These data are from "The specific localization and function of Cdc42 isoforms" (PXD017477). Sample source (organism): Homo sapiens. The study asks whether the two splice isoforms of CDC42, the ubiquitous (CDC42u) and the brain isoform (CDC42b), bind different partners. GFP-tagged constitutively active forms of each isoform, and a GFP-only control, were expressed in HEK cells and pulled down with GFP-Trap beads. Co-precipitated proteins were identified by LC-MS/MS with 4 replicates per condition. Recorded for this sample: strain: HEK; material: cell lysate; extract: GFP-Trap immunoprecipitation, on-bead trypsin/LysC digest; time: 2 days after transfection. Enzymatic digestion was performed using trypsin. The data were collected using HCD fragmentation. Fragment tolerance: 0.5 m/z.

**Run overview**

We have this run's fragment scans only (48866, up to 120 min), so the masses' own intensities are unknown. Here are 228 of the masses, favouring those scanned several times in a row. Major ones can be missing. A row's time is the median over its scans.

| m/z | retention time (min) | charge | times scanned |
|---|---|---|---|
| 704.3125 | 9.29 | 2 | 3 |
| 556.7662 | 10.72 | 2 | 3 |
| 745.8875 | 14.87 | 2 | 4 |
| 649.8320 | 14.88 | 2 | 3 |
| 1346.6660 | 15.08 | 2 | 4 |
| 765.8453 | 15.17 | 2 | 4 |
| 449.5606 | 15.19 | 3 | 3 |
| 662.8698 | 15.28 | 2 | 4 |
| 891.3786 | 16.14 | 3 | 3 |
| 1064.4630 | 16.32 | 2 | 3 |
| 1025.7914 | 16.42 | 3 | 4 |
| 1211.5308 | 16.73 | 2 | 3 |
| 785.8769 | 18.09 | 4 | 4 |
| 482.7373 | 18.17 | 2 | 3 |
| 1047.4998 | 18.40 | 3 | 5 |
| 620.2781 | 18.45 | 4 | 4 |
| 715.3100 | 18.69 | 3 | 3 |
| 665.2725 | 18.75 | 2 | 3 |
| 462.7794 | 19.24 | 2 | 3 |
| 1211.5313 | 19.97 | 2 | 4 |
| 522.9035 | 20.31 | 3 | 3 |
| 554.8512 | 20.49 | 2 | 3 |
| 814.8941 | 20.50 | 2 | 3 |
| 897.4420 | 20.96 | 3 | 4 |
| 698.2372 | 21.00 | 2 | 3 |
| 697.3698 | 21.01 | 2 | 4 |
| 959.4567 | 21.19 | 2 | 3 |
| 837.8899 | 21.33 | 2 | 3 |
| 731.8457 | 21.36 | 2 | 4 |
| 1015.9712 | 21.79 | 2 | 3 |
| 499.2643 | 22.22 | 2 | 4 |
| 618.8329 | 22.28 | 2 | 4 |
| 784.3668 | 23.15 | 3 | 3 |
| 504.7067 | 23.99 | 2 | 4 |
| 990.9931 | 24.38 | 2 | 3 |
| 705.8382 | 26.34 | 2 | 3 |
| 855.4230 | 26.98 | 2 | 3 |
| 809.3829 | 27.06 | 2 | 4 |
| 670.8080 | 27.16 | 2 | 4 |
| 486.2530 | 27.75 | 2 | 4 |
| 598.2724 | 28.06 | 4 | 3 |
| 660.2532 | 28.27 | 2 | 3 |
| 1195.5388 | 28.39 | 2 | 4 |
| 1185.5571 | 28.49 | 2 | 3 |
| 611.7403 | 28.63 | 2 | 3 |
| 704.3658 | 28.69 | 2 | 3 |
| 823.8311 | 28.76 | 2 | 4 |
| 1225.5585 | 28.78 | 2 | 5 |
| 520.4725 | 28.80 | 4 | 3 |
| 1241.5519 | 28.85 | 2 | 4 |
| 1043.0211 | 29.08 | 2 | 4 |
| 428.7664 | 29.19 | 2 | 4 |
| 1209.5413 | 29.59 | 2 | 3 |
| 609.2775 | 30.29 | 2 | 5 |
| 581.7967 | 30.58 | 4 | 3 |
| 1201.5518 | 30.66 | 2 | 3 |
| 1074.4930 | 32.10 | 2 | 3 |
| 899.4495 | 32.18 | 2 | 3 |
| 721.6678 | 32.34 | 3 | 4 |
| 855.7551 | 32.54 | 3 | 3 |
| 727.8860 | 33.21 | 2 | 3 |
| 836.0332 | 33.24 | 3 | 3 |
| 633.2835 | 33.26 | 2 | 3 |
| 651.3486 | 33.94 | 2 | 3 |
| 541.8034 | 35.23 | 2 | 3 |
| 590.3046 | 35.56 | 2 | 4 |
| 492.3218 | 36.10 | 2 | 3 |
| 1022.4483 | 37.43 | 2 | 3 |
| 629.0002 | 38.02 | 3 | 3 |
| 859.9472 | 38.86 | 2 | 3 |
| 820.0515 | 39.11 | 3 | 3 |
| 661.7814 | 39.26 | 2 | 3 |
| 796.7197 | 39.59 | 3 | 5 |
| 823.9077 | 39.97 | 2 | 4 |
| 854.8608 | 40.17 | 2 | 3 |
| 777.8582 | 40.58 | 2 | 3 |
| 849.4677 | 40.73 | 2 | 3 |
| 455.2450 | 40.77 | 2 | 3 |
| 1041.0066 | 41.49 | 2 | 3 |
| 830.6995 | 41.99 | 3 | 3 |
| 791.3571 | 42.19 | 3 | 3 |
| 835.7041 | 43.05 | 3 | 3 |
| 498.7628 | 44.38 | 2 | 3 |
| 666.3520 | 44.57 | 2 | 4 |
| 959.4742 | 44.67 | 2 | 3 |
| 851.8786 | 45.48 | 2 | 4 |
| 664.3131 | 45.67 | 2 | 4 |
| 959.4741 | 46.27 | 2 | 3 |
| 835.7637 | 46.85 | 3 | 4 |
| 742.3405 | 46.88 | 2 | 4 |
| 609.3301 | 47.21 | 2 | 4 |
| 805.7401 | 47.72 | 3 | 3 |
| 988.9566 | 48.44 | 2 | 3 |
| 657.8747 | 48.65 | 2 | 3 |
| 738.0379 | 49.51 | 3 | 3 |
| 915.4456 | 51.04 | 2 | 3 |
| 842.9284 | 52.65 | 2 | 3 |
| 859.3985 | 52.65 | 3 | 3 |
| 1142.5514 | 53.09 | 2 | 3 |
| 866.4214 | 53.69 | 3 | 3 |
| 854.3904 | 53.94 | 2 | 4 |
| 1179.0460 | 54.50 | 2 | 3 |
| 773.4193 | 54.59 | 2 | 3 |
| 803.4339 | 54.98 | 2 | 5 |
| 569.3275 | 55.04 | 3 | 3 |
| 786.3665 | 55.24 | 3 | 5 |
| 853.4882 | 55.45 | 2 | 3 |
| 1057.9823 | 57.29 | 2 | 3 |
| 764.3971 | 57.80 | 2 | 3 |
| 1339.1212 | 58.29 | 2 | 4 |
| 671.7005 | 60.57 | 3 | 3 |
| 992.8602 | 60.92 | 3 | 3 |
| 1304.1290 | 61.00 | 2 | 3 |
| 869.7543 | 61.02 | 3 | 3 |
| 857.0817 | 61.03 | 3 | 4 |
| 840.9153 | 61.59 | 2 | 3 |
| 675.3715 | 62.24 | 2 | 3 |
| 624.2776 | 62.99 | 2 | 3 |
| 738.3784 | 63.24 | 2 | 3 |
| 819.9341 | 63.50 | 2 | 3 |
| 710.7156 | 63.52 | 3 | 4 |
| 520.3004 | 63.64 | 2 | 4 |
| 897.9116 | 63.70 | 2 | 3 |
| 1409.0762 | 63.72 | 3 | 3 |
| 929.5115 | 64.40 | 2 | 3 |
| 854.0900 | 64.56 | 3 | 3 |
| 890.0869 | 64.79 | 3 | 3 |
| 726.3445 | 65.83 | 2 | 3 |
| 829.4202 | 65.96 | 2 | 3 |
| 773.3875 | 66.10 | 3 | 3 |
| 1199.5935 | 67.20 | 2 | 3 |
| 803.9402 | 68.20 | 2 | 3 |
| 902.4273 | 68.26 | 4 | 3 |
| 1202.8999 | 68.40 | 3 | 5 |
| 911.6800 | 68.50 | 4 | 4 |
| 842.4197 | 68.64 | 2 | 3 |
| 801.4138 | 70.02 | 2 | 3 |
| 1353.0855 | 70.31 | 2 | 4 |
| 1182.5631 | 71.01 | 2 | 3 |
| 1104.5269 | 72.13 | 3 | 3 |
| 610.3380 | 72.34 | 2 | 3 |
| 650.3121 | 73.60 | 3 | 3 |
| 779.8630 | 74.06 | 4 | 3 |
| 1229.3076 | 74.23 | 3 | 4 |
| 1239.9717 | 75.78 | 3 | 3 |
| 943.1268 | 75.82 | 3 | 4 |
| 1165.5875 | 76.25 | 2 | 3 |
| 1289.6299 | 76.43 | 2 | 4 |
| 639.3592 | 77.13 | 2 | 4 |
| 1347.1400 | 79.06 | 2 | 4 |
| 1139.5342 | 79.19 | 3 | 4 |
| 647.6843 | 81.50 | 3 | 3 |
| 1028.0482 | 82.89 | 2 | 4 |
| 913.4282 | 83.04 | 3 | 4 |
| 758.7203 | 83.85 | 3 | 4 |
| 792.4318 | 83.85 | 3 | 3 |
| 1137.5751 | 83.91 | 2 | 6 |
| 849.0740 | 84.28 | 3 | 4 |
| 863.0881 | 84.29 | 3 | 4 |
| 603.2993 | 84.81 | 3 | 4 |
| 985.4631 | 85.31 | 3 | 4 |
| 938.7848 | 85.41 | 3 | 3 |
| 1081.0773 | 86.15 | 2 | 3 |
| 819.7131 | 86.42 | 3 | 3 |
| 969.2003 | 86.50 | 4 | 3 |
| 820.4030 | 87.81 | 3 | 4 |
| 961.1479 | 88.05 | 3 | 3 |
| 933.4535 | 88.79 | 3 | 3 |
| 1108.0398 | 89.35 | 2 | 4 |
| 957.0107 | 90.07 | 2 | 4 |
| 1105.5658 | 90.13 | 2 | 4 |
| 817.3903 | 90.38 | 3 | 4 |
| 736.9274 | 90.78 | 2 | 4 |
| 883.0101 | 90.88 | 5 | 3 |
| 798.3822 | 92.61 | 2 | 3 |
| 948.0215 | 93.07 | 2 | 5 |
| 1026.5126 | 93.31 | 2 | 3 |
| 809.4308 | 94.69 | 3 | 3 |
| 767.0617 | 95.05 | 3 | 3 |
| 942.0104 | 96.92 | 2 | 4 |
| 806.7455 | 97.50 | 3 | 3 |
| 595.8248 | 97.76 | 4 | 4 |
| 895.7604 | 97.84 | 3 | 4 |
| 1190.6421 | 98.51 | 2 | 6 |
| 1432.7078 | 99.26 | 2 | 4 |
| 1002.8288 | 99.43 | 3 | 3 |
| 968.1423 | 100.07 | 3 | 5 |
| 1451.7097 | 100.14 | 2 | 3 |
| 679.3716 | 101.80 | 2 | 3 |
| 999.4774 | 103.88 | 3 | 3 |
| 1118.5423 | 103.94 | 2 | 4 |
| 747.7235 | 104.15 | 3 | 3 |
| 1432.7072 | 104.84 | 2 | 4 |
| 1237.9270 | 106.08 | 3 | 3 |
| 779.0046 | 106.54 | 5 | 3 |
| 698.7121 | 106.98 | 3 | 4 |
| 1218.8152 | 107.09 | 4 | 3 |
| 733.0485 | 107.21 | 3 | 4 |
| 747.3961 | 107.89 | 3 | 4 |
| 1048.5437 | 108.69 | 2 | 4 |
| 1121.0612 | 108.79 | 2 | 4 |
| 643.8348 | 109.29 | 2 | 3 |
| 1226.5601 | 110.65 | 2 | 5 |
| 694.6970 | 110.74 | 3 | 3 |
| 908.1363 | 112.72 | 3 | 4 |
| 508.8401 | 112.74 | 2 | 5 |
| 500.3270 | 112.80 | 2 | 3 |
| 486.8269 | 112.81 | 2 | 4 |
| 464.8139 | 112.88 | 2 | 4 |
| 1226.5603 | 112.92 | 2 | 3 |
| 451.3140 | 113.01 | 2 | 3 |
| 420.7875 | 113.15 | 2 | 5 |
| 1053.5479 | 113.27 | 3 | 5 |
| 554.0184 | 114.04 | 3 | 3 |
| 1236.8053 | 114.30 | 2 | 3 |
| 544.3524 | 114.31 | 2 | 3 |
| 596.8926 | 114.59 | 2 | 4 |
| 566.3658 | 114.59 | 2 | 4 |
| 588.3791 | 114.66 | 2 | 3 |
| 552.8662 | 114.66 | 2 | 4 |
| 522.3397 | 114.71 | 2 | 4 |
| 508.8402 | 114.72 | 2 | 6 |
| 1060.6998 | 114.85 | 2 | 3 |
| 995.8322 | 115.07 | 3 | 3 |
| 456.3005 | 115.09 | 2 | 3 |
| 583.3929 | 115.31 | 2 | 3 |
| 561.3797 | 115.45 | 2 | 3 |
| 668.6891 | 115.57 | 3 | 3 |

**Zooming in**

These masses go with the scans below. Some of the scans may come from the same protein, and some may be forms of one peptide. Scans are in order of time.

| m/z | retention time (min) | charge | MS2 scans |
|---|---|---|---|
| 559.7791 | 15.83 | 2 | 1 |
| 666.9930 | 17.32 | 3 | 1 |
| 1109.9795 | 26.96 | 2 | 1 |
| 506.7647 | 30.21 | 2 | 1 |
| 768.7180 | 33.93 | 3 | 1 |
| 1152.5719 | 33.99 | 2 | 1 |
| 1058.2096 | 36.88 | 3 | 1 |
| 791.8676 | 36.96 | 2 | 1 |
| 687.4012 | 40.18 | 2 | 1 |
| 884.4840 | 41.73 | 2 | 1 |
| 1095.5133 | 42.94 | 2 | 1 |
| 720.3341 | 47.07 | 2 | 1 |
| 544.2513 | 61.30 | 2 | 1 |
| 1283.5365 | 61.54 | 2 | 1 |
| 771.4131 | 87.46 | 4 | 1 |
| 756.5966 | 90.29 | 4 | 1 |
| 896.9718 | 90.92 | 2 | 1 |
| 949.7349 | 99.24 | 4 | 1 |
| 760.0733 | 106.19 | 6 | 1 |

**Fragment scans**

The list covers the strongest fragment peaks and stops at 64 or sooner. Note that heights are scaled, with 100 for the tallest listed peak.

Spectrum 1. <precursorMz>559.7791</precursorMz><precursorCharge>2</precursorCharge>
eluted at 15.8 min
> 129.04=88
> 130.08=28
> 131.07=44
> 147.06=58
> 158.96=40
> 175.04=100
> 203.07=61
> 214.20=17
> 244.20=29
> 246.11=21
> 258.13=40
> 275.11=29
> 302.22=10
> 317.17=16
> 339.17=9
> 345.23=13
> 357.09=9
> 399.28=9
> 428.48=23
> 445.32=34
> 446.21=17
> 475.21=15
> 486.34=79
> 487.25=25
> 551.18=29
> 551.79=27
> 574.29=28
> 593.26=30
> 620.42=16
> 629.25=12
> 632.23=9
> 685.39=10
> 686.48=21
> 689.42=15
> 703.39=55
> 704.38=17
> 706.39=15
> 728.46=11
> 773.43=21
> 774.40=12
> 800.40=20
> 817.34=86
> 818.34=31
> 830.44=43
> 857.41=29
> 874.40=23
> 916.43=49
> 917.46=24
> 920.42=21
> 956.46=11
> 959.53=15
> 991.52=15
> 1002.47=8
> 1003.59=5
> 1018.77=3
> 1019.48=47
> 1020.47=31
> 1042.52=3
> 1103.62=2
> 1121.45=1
Peak assignments:
147.06 y1
275.11 y2
445.32 y4
574.29 y5
703.39 y6
817.34 y7
916.43 y8
1019.48 y9
203.07 b2
302.22 b3
129.04 y1-18
258.13 y2-17
800.40 y7-17
1002.47 y9-17
399.28 b4-17
175.04 a2
704.38 y6 iso1
818.34 y7 iso1
917.46 y8 iso1
1003.59 y9-17 iso1
1020.47 y9 iso1
Peptide call: VCVNEEGIQK
Confidence: 0.90
Lower-ranked matches: none
From: Dihydroxyacetone phosphate acyltransferase (GNPAT, O15228)

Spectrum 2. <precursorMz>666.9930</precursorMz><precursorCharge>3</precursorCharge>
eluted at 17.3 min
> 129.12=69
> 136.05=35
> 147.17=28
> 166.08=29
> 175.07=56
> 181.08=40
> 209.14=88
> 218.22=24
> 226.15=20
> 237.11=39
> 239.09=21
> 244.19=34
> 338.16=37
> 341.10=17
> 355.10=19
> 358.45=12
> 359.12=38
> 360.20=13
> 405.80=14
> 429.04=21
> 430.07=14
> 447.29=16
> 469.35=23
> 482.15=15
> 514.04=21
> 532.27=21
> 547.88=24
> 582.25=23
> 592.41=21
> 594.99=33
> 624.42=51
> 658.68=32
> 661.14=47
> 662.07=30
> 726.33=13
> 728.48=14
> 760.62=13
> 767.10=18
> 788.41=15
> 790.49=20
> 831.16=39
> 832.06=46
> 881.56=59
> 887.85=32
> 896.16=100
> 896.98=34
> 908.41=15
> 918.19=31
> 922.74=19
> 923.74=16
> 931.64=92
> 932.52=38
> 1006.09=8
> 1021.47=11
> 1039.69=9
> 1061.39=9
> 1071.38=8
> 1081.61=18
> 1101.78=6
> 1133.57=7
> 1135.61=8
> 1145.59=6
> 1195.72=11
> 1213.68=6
Peak assignments:
147.17 y1
218.22 y2
1021.47 y9
767.10 y13^2
896.16 y15^2
931.64 y16^2
209.14 b2
338.16 b3
355.10 b6^2
1081.61 b9
594.99 b15^3
129.12 y1-18
532.27 b9-18^2
181.08 a2
918.19 b16-18^2 or y8
661.14 precursor-18^3
Peptide call: HAEELERLCESNRVDAK
Confidence: 0.90
Lower-ranked matches: none
From: Signal recognition particle subunit SRP68 (SRP68, Q9UHB9)

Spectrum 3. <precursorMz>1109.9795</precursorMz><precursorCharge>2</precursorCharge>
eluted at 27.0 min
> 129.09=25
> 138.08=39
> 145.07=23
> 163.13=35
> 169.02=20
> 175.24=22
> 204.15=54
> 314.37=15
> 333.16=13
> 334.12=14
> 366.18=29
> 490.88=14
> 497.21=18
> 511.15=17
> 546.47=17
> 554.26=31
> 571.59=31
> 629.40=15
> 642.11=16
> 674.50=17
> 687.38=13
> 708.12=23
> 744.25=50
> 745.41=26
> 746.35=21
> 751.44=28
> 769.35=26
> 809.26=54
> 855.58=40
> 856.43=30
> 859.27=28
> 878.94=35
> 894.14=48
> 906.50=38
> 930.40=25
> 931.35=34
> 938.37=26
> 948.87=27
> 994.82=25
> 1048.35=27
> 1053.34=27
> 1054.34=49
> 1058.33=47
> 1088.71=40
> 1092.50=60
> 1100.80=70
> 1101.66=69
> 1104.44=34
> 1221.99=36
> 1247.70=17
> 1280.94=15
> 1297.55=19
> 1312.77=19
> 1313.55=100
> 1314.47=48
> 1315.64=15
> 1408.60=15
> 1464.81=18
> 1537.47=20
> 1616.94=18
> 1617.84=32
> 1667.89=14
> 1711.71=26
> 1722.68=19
Peak assignments:
744.25 y6
859.27 y7
1313.55 y11
1537.47 y13
1722.68 y15
930.40 y16^2
1053.34 y18^2
497.21 b4
554.26 b5
769.35 b7
906.50 b8
1247.70 b11
751.44 b7-18
1100.80 precursor-18^2
745.41 y6 iso1
1314.47 y11 iso1
Peptide call: LMDHGQSHPEDIDMYSTRS
Confidence: 0.99
Lower-ranked matches: none
From: MICOS complex subunit MIC27 (APOOL, Q6UXV4)

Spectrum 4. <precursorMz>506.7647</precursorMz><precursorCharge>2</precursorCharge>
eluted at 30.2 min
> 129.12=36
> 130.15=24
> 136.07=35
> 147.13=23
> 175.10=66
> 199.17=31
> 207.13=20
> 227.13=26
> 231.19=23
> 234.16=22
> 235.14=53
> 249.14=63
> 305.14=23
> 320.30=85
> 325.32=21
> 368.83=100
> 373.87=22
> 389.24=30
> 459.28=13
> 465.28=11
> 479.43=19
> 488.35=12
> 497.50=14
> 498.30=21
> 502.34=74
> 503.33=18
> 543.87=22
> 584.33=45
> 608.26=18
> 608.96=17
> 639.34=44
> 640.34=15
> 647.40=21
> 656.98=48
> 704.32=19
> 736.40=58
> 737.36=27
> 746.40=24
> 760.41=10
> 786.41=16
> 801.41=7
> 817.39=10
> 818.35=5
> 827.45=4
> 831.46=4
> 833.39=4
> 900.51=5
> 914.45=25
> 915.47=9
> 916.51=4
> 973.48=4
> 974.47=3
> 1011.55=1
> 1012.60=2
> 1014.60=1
Peak assignments:
175.10 y1
389.24 y3
502.34 y4
639.34 y5
320.30 y5^2
736.40 y6
368.83 y6^2
249.14 a2
503.33 y4 iso1
640.34 y5 iso1
737.36 y6 iso1
Peptide call: EFPHLVDR
Confidence: 0.98
Lower-ranked matches: none
From: Dedicator of cytokinesis protein 1 (DOCK1, Q14185)

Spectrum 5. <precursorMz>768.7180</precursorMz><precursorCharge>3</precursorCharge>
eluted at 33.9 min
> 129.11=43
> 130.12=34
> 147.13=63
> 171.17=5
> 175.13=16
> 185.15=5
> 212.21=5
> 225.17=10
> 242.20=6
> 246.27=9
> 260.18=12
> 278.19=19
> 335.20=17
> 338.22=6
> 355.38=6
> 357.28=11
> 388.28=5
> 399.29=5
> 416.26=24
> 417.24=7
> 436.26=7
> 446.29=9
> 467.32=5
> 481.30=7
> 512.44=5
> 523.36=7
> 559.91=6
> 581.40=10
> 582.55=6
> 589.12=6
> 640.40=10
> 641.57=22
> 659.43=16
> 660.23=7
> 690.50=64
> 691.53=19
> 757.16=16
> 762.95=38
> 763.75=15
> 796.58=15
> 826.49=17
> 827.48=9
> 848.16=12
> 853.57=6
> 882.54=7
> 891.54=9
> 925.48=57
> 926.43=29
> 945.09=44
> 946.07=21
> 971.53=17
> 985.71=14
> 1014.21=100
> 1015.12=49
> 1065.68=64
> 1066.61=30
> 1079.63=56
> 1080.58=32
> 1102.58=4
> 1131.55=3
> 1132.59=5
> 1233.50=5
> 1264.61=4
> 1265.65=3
Peak assignments:
147.13 y1
278.19 y2
335.20 y3
436.26 y4
523.36 y5
926.43 y9
512.44 y10^2
690.50 y13^2
796.58 y15^2
945.09 y18^2
416.26 b3
357.28 b6^2
925.48 b8
641.57 b11^2
848.16 b15^2
891.54 b16^2
985.71 b18^2
1014.21 b19^2
1079.63 b20^2
129.11 y1-18
581.40 y11-18^2
242.20 b2-18
399.29 b3-17
1264.61 b11-17
882.54 b16-18^2
388.28 a3
260.18 b2 or y2-18
762.95 precursor-18^3
417.24 b3 iso1
1265.65 b11-17 iso1
Peptide call: MQRPSLPDLSRPNTTSSTGMK
Confidence: 0.99
Lower-ranked matches: none
From: WAS/WASL-interacting protein family member 2 (WIPF2, Q8TF74)

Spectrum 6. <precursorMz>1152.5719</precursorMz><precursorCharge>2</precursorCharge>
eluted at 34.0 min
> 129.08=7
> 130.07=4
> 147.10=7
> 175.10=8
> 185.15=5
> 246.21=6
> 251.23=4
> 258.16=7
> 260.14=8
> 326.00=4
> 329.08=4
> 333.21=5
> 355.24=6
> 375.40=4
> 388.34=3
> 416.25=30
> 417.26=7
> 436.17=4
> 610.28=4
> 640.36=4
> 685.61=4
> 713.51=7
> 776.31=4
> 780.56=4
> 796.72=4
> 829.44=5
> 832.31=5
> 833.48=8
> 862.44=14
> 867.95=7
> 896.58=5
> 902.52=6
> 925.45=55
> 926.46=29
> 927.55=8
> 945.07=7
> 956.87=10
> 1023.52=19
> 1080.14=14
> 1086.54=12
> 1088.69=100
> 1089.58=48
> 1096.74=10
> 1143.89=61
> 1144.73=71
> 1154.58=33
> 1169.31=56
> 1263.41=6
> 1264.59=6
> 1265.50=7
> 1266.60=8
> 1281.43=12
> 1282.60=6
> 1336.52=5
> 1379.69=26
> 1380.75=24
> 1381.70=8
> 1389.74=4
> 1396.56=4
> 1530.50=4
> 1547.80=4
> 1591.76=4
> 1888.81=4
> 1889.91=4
The same neutral mass as scan 5, at another charge and at about the same time. Recurring here: scan 5's b3, b8, y1, y4, y9 and y18^2.
Peak assignments:
147.10 y1
436.17 y4
610.28 y6
926.46 y9
1023.52 y10
1266.60 y12
1379.69 y13
1591.76 y15
896.58 y17^2
945.07 y18^2
416.25 b3
713.51 b6
925.45 b8
129.08 y1-18
388.34 a3
1143.89 precursor-18^2
417.26 b3 iso1
927.55 y9 iso1
1380.75 y13 iso1
Peptide call: MQRPSLPDLSRPNTTSSTGMK
Confidence: 0.99
Lower-ranked matches: none
From: WAS/WASL-interacting protein family member 2 (WIPF2, Q8TF74)

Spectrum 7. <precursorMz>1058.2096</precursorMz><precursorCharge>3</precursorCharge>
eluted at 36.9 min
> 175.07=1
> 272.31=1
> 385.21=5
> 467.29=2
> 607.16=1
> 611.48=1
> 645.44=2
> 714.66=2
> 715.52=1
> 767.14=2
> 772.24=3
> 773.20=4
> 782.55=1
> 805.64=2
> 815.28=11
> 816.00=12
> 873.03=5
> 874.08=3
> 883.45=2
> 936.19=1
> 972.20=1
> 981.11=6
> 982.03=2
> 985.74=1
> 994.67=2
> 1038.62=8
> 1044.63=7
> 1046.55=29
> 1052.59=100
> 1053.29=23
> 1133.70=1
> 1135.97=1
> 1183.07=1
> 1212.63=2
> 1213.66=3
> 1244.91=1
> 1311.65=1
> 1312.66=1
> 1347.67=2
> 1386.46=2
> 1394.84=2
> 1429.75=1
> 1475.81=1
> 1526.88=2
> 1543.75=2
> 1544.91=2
Peak assignments:
385.21 y3
1038.62 y9
714.66 y13^2
1543.75 y14
772.24 y14^2
467.29 b5
815.28 b17^2
873.03 b18^2
981.11 b20^2
1394.84 b28^2
1052.59 precursor-18^3
1544.91 y14 iso1
Peptide call: AAAPRPPVSAASGRPQDDTDSSRASLPELPR
Confidence: 0.90
Lower-ranked matches: none
From: WAS/WASL-interacting protein family member 2 (WIPF2, Q8TF74)

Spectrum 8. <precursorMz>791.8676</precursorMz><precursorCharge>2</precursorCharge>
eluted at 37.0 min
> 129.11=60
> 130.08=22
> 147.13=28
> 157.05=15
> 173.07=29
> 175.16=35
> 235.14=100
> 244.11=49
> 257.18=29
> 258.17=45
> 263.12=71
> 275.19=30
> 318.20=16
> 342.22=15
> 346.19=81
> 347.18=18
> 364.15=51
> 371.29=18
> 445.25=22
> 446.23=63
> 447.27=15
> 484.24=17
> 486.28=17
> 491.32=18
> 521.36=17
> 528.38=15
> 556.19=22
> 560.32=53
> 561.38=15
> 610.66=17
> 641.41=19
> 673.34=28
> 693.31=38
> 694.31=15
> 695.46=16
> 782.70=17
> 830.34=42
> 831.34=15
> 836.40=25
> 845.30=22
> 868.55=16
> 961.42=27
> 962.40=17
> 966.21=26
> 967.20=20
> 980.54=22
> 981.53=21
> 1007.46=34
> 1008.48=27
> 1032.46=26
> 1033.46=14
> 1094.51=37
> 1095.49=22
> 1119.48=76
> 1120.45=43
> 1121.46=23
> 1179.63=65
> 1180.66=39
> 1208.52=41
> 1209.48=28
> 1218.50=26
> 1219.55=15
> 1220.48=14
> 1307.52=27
Peak assignments:
175.16 y1
446.23 y4
560.32 y5
673.34 y6
836.40 y7
1007.46 y9
1094.51 y10
1208.52 y11
157.05 b2-18
244.11 b3-18
1119.48 b11-18
147.13 a2
782.70 precursor-18^2
447.27 y4 iso1
561.38 y5 iso1
1008.48 y9 iso1
1095.49 y10 iso1
1120.45 b11-18 iso1
1209.48 y11 iso1
Peptide call: SSSLNSGNYLNPACR
Confidence: 0.90
Lower-ranked matches: none
From: Sex comb on midleg-like protein 2 (SCML2, Q9UQR0)

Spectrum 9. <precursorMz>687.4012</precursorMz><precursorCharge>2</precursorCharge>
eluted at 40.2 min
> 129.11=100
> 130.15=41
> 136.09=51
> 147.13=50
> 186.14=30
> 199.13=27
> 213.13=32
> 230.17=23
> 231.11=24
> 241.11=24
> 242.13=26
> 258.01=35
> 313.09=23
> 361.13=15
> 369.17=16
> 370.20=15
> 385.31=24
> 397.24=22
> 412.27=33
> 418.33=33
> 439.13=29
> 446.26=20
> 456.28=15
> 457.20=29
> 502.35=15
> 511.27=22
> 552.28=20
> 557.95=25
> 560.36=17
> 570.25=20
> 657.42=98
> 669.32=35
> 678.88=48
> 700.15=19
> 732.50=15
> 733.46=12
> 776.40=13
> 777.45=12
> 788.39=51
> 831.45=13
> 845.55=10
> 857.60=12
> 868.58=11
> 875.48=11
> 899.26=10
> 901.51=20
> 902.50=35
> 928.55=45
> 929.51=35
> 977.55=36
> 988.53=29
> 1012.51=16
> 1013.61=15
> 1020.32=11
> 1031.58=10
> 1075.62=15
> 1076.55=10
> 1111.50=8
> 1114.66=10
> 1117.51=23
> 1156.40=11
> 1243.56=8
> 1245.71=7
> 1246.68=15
Peak assignments:
147.13 y1
397.24 y3
831.45 y7
928.55 y8
1075.62 y9
1245.71 y11
186.14 b2
446.26 b4
977.55 b9
1114.66 b10
557.95 b10^2
129.11 y1-18
242.13 y2-18
418.33 a4
678.88 precursor-18^2
136.09 immonium Y
1076.55 y9 iso1
Peptide call: KGIFPASYIHLK
Confidence: 0.99
Lower-ranked matches: none
From: Dedicator of cytokinesis protein 1 (DOCK1, Q14185)

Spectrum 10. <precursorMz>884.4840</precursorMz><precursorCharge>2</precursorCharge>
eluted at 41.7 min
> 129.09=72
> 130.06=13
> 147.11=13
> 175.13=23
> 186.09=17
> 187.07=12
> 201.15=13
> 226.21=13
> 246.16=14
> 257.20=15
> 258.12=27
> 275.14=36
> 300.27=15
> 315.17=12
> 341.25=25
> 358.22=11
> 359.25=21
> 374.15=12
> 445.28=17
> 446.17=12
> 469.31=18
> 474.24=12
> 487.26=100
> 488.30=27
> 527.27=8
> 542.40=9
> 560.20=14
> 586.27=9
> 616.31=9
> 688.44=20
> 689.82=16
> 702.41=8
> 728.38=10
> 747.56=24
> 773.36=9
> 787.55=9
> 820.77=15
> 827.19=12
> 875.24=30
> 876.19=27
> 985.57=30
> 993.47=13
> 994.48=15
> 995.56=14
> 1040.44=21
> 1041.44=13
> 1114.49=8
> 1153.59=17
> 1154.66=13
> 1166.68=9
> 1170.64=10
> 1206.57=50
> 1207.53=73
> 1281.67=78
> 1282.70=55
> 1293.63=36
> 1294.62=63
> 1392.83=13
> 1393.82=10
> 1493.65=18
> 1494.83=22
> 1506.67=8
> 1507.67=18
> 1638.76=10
Peak assignments:
147.11 y1
275.14 y2
487.26 y4
728.38 y6
827.19 y14^2
187.07 b2
300.27 b3
527.27 b5
1040.44 b9
1153.59 b10
1281.67 b11
689.82 b12^2
1493.65 b13
747.56 b13^2
129.09 y1-18
257.20 y2-18
258.12 y2-17
469.31 y4-18
488.30 y4 iso1
1041.44 b9 iso1
1154.66 b10 iso1
1282.70 b11 iso1
Peptide call: DAIQVVREELKPDQK
Confidence: 0.99
Lower-ranked matches: none
From: Signal recognition particle subunit SRP68 (SRP68, Q9UHB9)

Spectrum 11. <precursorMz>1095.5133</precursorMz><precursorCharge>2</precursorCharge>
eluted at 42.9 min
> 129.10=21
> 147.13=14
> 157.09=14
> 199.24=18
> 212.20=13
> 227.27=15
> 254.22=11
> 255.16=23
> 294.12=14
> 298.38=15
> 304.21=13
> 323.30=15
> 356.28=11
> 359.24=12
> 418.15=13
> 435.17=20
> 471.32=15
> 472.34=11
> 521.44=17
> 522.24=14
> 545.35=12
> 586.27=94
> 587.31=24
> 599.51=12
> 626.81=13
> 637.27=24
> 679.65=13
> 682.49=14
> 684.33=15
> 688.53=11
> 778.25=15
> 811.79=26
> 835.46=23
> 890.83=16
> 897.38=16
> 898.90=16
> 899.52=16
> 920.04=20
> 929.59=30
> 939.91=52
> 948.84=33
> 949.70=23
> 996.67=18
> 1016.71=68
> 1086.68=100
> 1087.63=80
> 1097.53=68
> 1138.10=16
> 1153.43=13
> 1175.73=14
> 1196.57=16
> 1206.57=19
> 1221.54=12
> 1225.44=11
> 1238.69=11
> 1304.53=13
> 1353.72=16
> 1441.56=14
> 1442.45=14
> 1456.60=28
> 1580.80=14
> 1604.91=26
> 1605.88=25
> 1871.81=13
Peak assignments:
359.24 y3
586.27 y5
1353.72 y12
1456.60 y13
435.17 b3
1604.91 b14
157.09 y1-18
254.22 y2-18
255.16 y2-17
684.33 y6-17
418.15 b3-17
1086.68 precursor-18^2
1605.88 b14 iso1
Peptide call: YRDVAECGPQQELDLNSPR
Confidence: 0.90
Lower-ranked matches: none
From: Mini-chromosome maintenance complex-binding protein (MCMBP, Q9BTE3)

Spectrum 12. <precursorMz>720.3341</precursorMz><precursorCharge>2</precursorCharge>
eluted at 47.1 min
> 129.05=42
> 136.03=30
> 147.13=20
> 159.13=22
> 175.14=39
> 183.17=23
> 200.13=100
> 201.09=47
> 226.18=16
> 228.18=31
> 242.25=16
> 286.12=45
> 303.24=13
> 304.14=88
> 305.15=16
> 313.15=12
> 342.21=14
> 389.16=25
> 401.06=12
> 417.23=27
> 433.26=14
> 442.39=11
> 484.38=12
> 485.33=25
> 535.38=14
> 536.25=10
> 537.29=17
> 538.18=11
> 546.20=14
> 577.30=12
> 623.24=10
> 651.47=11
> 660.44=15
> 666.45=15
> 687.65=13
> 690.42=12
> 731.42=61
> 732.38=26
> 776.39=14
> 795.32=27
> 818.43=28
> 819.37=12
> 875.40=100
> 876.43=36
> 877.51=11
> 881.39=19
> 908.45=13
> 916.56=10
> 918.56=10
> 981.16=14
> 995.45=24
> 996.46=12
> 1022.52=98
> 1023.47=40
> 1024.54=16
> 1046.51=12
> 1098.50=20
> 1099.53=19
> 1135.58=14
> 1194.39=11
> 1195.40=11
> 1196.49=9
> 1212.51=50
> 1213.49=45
Peak assignments:
175.14 y1
303.24 y2
537.29 y4
666.45 y5
795.32 y6
908.45 y7
995.45 y8
1098.50 y9
1212.51 y10
228.18 b2
342.21 b3
286.12 y2-17
200.13 a2
417.23 a4
996.46 y8 iso1
1213.49 y10 iso1
Peptide call: NINCSIEESFQR
Confidence: 0.90
Lower-ranked matches: none
From: Hydroxymethylglutaryl-CoA lyase, mitochondrial (HMGCL, P35914)

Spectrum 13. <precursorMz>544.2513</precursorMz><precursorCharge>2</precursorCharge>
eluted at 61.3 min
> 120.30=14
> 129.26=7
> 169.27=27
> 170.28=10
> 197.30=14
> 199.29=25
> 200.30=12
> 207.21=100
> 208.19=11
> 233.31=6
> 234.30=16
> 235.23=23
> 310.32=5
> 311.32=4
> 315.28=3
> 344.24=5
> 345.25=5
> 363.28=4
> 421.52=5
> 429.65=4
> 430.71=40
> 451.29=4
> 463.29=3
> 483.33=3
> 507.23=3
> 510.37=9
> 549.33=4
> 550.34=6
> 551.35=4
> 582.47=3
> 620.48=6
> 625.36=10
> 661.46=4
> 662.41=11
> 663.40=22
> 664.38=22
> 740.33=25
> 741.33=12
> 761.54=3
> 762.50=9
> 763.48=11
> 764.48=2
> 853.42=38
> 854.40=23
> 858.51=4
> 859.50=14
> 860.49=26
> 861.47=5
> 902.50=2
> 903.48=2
Peak assignments:
234.30 y2
363.28 y3
510.37 y4
625.36 y5
740.33 y6
853.42 y7
235.23 b2
463.29 b4
129.26 y1-18
207.21 a2
550.34 a5
120.30 immonium F
741.33 y6 iso1
Peptide call: SFLDDFESK
Confidence: 0.99
Lower-ranked matches: none
From: WAS/WASL-interacting protein family member 2 (WIPF2, Q8TF74)

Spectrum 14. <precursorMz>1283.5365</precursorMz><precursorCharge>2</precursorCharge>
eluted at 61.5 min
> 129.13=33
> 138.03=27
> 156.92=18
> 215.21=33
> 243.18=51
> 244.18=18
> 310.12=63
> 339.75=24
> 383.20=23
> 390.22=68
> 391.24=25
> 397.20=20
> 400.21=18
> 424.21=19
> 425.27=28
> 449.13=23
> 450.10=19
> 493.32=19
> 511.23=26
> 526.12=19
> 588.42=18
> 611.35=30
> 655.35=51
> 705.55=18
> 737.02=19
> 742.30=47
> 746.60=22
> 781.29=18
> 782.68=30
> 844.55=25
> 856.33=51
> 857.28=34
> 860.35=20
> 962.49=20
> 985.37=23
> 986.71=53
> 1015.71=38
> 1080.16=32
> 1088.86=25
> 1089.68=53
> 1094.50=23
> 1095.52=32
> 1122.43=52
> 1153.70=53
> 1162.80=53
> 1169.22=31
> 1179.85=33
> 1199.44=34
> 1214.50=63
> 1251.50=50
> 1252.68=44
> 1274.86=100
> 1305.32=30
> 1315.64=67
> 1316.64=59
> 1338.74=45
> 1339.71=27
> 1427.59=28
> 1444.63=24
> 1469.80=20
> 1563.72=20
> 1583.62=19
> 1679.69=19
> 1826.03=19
Peak assignments:
310.12 y2
424.21 y3
511.23 y4
655.35 y6
742.30 y7
856.33 y9
1214.50 y13
1315.64 y14
1444.63 y15
1015.71 y20^2
1088.86 y21^2
1162.80 y22^2
243.18 b2
390.22 b3
1122.43 b9
1251.50 b10
705.55 b12^2
129.13 y1-18
493.32 y4-18
781.29 y8-18
1427.59 y15-17
1679.69 y17-17
215.21 a2
1094.50 a9
985.37 y10 or b8
1563.72 b14-18 or y16-18
1274.86 precursor-18^2
391.24 b3 iso1
857.28 y9 iso1
1252.68 b10 iso1
1316.64 y14 iso1
Peptide call: LEFFGFEDHETGGDEGGSGSSNYK
Confidence: 0.99
Lower-ranked matches: none
From: Wings apart-like protein homolog (WAPL, Q7Z5K2)

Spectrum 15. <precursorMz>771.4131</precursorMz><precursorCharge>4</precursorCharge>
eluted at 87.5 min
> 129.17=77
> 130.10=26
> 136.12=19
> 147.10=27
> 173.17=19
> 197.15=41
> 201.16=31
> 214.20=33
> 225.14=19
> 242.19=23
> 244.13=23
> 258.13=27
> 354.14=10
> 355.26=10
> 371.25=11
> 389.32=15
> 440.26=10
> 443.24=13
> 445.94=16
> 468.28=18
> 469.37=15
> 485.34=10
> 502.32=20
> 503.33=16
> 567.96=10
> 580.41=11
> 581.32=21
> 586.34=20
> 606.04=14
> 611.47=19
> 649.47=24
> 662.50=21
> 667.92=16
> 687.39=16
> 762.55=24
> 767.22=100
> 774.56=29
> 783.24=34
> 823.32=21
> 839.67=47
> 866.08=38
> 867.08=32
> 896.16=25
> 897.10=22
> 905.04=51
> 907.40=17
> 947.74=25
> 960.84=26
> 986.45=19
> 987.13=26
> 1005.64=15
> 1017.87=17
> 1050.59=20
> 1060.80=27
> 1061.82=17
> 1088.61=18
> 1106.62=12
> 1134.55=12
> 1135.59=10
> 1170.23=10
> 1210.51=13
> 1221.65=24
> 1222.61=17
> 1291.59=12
Peak assignments:
173.17 y3^2
1210.51 y10
606.04 y10^2
662.50 y11^2
783.24 y13^2
839.67 y14^2
896.16 y15^2
960.84 y16^2
1060.80 y18^2
443.24 b4
1291.59 b12
823.32 b15^2
1134.55 a11
Peptide call: ANKEFGDSLSLEILQIIKESQQQHGLR at M+1
Confidence: 0.85
Lower-ranked matches: none
From: Signal recognition particle subunit SRP68 (SRP68, Q9UHB9)

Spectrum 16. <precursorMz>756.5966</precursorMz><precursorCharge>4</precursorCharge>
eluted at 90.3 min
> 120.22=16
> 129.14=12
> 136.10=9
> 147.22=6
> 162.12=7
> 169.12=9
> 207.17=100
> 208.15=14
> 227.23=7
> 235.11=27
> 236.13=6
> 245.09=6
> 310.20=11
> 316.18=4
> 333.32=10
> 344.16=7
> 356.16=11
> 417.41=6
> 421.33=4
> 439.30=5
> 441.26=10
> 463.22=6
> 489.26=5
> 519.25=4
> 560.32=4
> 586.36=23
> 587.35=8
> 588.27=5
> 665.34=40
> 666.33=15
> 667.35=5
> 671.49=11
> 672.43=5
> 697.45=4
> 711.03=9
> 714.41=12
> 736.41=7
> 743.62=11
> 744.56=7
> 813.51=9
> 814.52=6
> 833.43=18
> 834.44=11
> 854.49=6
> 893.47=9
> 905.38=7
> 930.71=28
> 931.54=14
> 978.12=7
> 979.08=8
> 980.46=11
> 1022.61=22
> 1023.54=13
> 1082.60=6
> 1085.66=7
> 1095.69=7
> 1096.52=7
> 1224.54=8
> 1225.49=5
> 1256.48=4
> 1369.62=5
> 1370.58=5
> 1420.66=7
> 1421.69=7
Peak assignments:
147.22 y1
310.20 y2
439.30 y3
665.34 y5
333.32 y5^2
736.41 y6
833.43 y7
417.41 y7^2
980.46 y8
1224.54 y10
1420.66 y12
711.03 y12^2
978.12 y16^2
1085.66 y18^2
930.71 y23^3
235.11 b2
463.22 b4
1022.61 b17^2
129.14 y1-18
560.32 b5-18
207.17 a2
120.22 immonium F
136.10 immonium Y
666.33 y5 iso1
834.44 y7 iso1
1225.49 y10 iso1
1421.69 y12 iso1
Peptide call: SFLDDFESKYSFHPVEDFPAPEEYK
Confidence: 0.99
Lower-ranked matches: none
From: WAS/WASL-interacting protein family member 2 (WIPF2, Q8TF74)

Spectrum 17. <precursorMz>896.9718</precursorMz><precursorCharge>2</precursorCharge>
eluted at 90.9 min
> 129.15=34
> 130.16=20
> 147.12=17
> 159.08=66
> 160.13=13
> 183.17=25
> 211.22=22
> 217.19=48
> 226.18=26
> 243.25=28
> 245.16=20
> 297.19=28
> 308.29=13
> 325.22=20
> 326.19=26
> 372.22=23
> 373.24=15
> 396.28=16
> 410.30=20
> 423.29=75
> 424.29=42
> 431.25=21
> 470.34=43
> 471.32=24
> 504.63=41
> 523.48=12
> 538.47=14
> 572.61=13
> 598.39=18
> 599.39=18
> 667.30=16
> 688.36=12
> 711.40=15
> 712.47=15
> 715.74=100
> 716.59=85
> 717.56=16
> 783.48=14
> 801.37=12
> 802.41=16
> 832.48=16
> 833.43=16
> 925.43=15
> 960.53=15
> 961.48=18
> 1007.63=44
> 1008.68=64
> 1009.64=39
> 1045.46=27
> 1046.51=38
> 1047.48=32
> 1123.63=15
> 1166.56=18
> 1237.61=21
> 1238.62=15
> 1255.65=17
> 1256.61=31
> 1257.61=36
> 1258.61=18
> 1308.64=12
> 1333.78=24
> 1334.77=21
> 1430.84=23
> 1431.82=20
Peak assignments:
147.12 y1
711.40 y7
925.43 y9
1166.56 y11
1237.61 y12
1308.64 y13
243.25 b2
372.22 b3
129.15 y1-18
538.47 b5-18
1255.65 b12-17
1238.62 y12 iso1
Peptide call: LEELAALQTLCSSSISK
Confidence: 0.90
Lower-ranked matches: none
From: Transmembrane protein 120B (TMEM120B, A0PK00)

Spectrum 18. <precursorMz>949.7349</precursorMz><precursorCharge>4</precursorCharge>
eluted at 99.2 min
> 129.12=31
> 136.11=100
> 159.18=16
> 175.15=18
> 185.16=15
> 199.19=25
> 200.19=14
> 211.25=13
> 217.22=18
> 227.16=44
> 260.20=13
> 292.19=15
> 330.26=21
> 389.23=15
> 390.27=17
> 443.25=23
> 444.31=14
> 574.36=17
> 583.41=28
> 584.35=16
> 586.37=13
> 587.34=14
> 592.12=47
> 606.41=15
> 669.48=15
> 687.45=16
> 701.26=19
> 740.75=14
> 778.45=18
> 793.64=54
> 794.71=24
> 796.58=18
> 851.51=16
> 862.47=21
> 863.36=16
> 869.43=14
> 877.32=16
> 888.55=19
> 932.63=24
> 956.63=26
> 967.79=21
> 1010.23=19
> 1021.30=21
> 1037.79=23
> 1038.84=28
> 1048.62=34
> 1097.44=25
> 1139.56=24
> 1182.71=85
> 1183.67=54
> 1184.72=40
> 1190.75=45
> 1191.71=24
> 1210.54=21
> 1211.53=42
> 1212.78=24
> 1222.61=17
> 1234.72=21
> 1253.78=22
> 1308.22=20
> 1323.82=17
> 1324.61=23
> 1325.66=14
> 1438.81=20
Peak assignments:
260.20 y2
583.41 y5
793.64 y7
956.63 y8
1182.71 y10
592.12 y10^2
1253.78 y11
1048.62 y19^2
1324.61 y24^2
932.63 b15^2
1190.75 b21^2
129.12 y1-18
292.19 y5^2 or b5-18^2
136.11 immonium Y
794.71 y7 iso1
1183.67 y10 iso1
Peptide call: SIDREKYEQFALYGYATTADGYAPEYPLPLIIK
Confidence: 0.90
Lower-ranked matches: none
From: Desmocollin-1 (DSC1, Q08554), a common contaminant

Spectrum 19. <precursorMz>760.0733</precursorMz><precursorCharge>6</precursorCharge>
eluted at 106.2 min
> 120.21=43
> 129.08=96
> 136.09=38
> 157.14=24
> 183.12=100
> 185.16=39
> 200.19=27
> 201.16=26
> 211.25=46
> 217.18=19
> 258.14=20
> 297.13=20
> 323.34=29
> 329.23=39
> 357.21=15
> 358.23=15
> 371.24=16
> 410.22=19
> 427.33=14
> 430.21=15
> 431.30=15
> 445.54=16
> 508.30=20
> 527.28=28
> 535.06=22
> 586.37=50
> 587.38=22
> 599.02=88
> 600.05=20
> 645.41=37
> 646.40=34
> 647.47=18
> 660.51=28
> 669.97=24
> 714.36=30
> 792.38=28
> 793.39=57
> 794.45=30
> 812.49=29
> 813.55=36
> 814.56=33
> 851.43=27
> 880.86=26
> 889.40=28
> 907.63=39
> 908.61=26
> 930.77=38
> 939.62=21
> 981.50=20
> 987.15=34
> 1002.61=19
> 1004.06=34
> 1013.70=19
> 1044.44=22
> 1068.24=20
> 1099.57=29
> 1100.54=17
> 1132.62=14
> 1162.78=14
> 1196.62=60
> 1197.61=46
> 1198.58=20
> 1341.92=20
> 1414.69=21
Peak assignments:
645.41 y5
889.40 y7
1002.61 y8
1099.57 y9
1196.62 y10
599.02 y10^2
1414.69 y12
939.62 y16^2
1162.78 y20^2
1004.06 y26^3
200.19 b2
427.33 b4
129.08 y1-18
258.14 y2-17
297.13 b3-17
410.22 b4-17
508.30 b5-18
792.38 b7-18
793.39 b7-17
1044.44 b10-17
323.34 y5^2 or b6-18^2
120.21 immonium F
794.45 b7-17 iso1
1100.54 y9 iso1
1197.61 y10 iso1
Peptide call: QANLVHFPPGFQPIPCKPLFFDLALNHVAFPPLEDKLEQK
Confidence: 0.90
Lower-ranked matches: none
From: Signal recognition particle subunit SRP68 (SRP68, Q9UHB9)

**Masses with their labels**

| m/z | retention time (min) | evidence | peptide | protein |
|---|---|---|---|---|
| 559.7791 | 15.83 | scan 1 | VCVNEEGIQK | GNPAT |
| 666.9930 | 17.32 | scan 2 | HAEELERLCESNRVDAK | SRP68 |
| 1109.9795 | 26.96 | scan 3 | LMDHGQSHPEDIDMYSTRS | APOOL |
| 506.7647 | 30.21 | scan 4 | EFPHLVDR | DOCK1 |
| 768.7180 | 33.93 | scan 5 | MQRPSLPDLSRPNTTSSTGMK | WIPF2 |
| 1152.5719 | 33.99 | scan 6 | MQRPSLPDLSRPNTTSSTGMK | WIPF2 |
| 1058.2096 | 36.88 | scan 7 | AAAPRPPVSAASGRPQDDTDSSRASLPELPR | WIPF2 |
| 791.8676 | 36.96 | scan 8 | SSSLNSGNYLNPACR | SCML2 |
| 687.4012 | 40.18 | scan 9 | KGIFPASYIHLK | DOCK1 |
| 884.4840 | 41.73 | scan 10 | DAIQVVREELKPDQK | SRP68 |
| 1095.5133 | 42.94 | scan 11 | YRDVAECGPQQELDLNSPR | MCMBP |
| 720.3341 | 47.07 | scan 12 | NINCSIEESFQR | HMGCL |
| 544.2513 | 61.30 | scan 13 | SFLDDFESK | WIPF2 |
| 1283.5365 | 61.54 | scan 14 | LEFFGFEDHETGGDEGGSGSSNYK | WAPL |
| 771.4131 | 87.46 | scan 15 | ANKEFGDSLSLEILQIIKESQQQHGLR at M+1 | SRP68 |
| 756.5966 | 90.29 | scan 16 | SFLDDFESKYSFHPVEDFPAPEEYK | WIPF2 |
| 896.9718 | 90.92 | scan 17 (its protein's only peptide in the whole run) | LEELAALQTLCSSSISK | TMEM120B (rests on one peptide) |
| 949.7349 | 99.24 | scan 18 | SIDREKYEQFALYGYATTADGYAPEYPLPLIIK | DSC1, a contaminant |
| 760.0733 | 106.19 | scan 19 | QANLVHFPPGFQPIPCKPLFFDLALNHVAFPPLEDKLEQK | SRP68 |

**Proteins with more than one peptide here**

- Scans 2, 10, 15 and 19: 4 peptides of Signal recognition particle subunit SRP68 (SRP68, Q9UHB9). These scans cover residues 50-76, 165-181, 346-360 and 571-610 of its 627 residues.
- Scans 4 and 9: 2 peptides of Dedicator of cytokinesis protein 1 (DOCK1, Q14185). These scans cover residues 57-68 and 398-405 of its 1865 residues.
- Scans 5, 6, 7, 13 and 16: 4 peptides of WAS/WASL-interacting protein family member 2 (WIPF2, Q8TF74). These scans cover residues 120-171 and 391-415 of its 440 residues.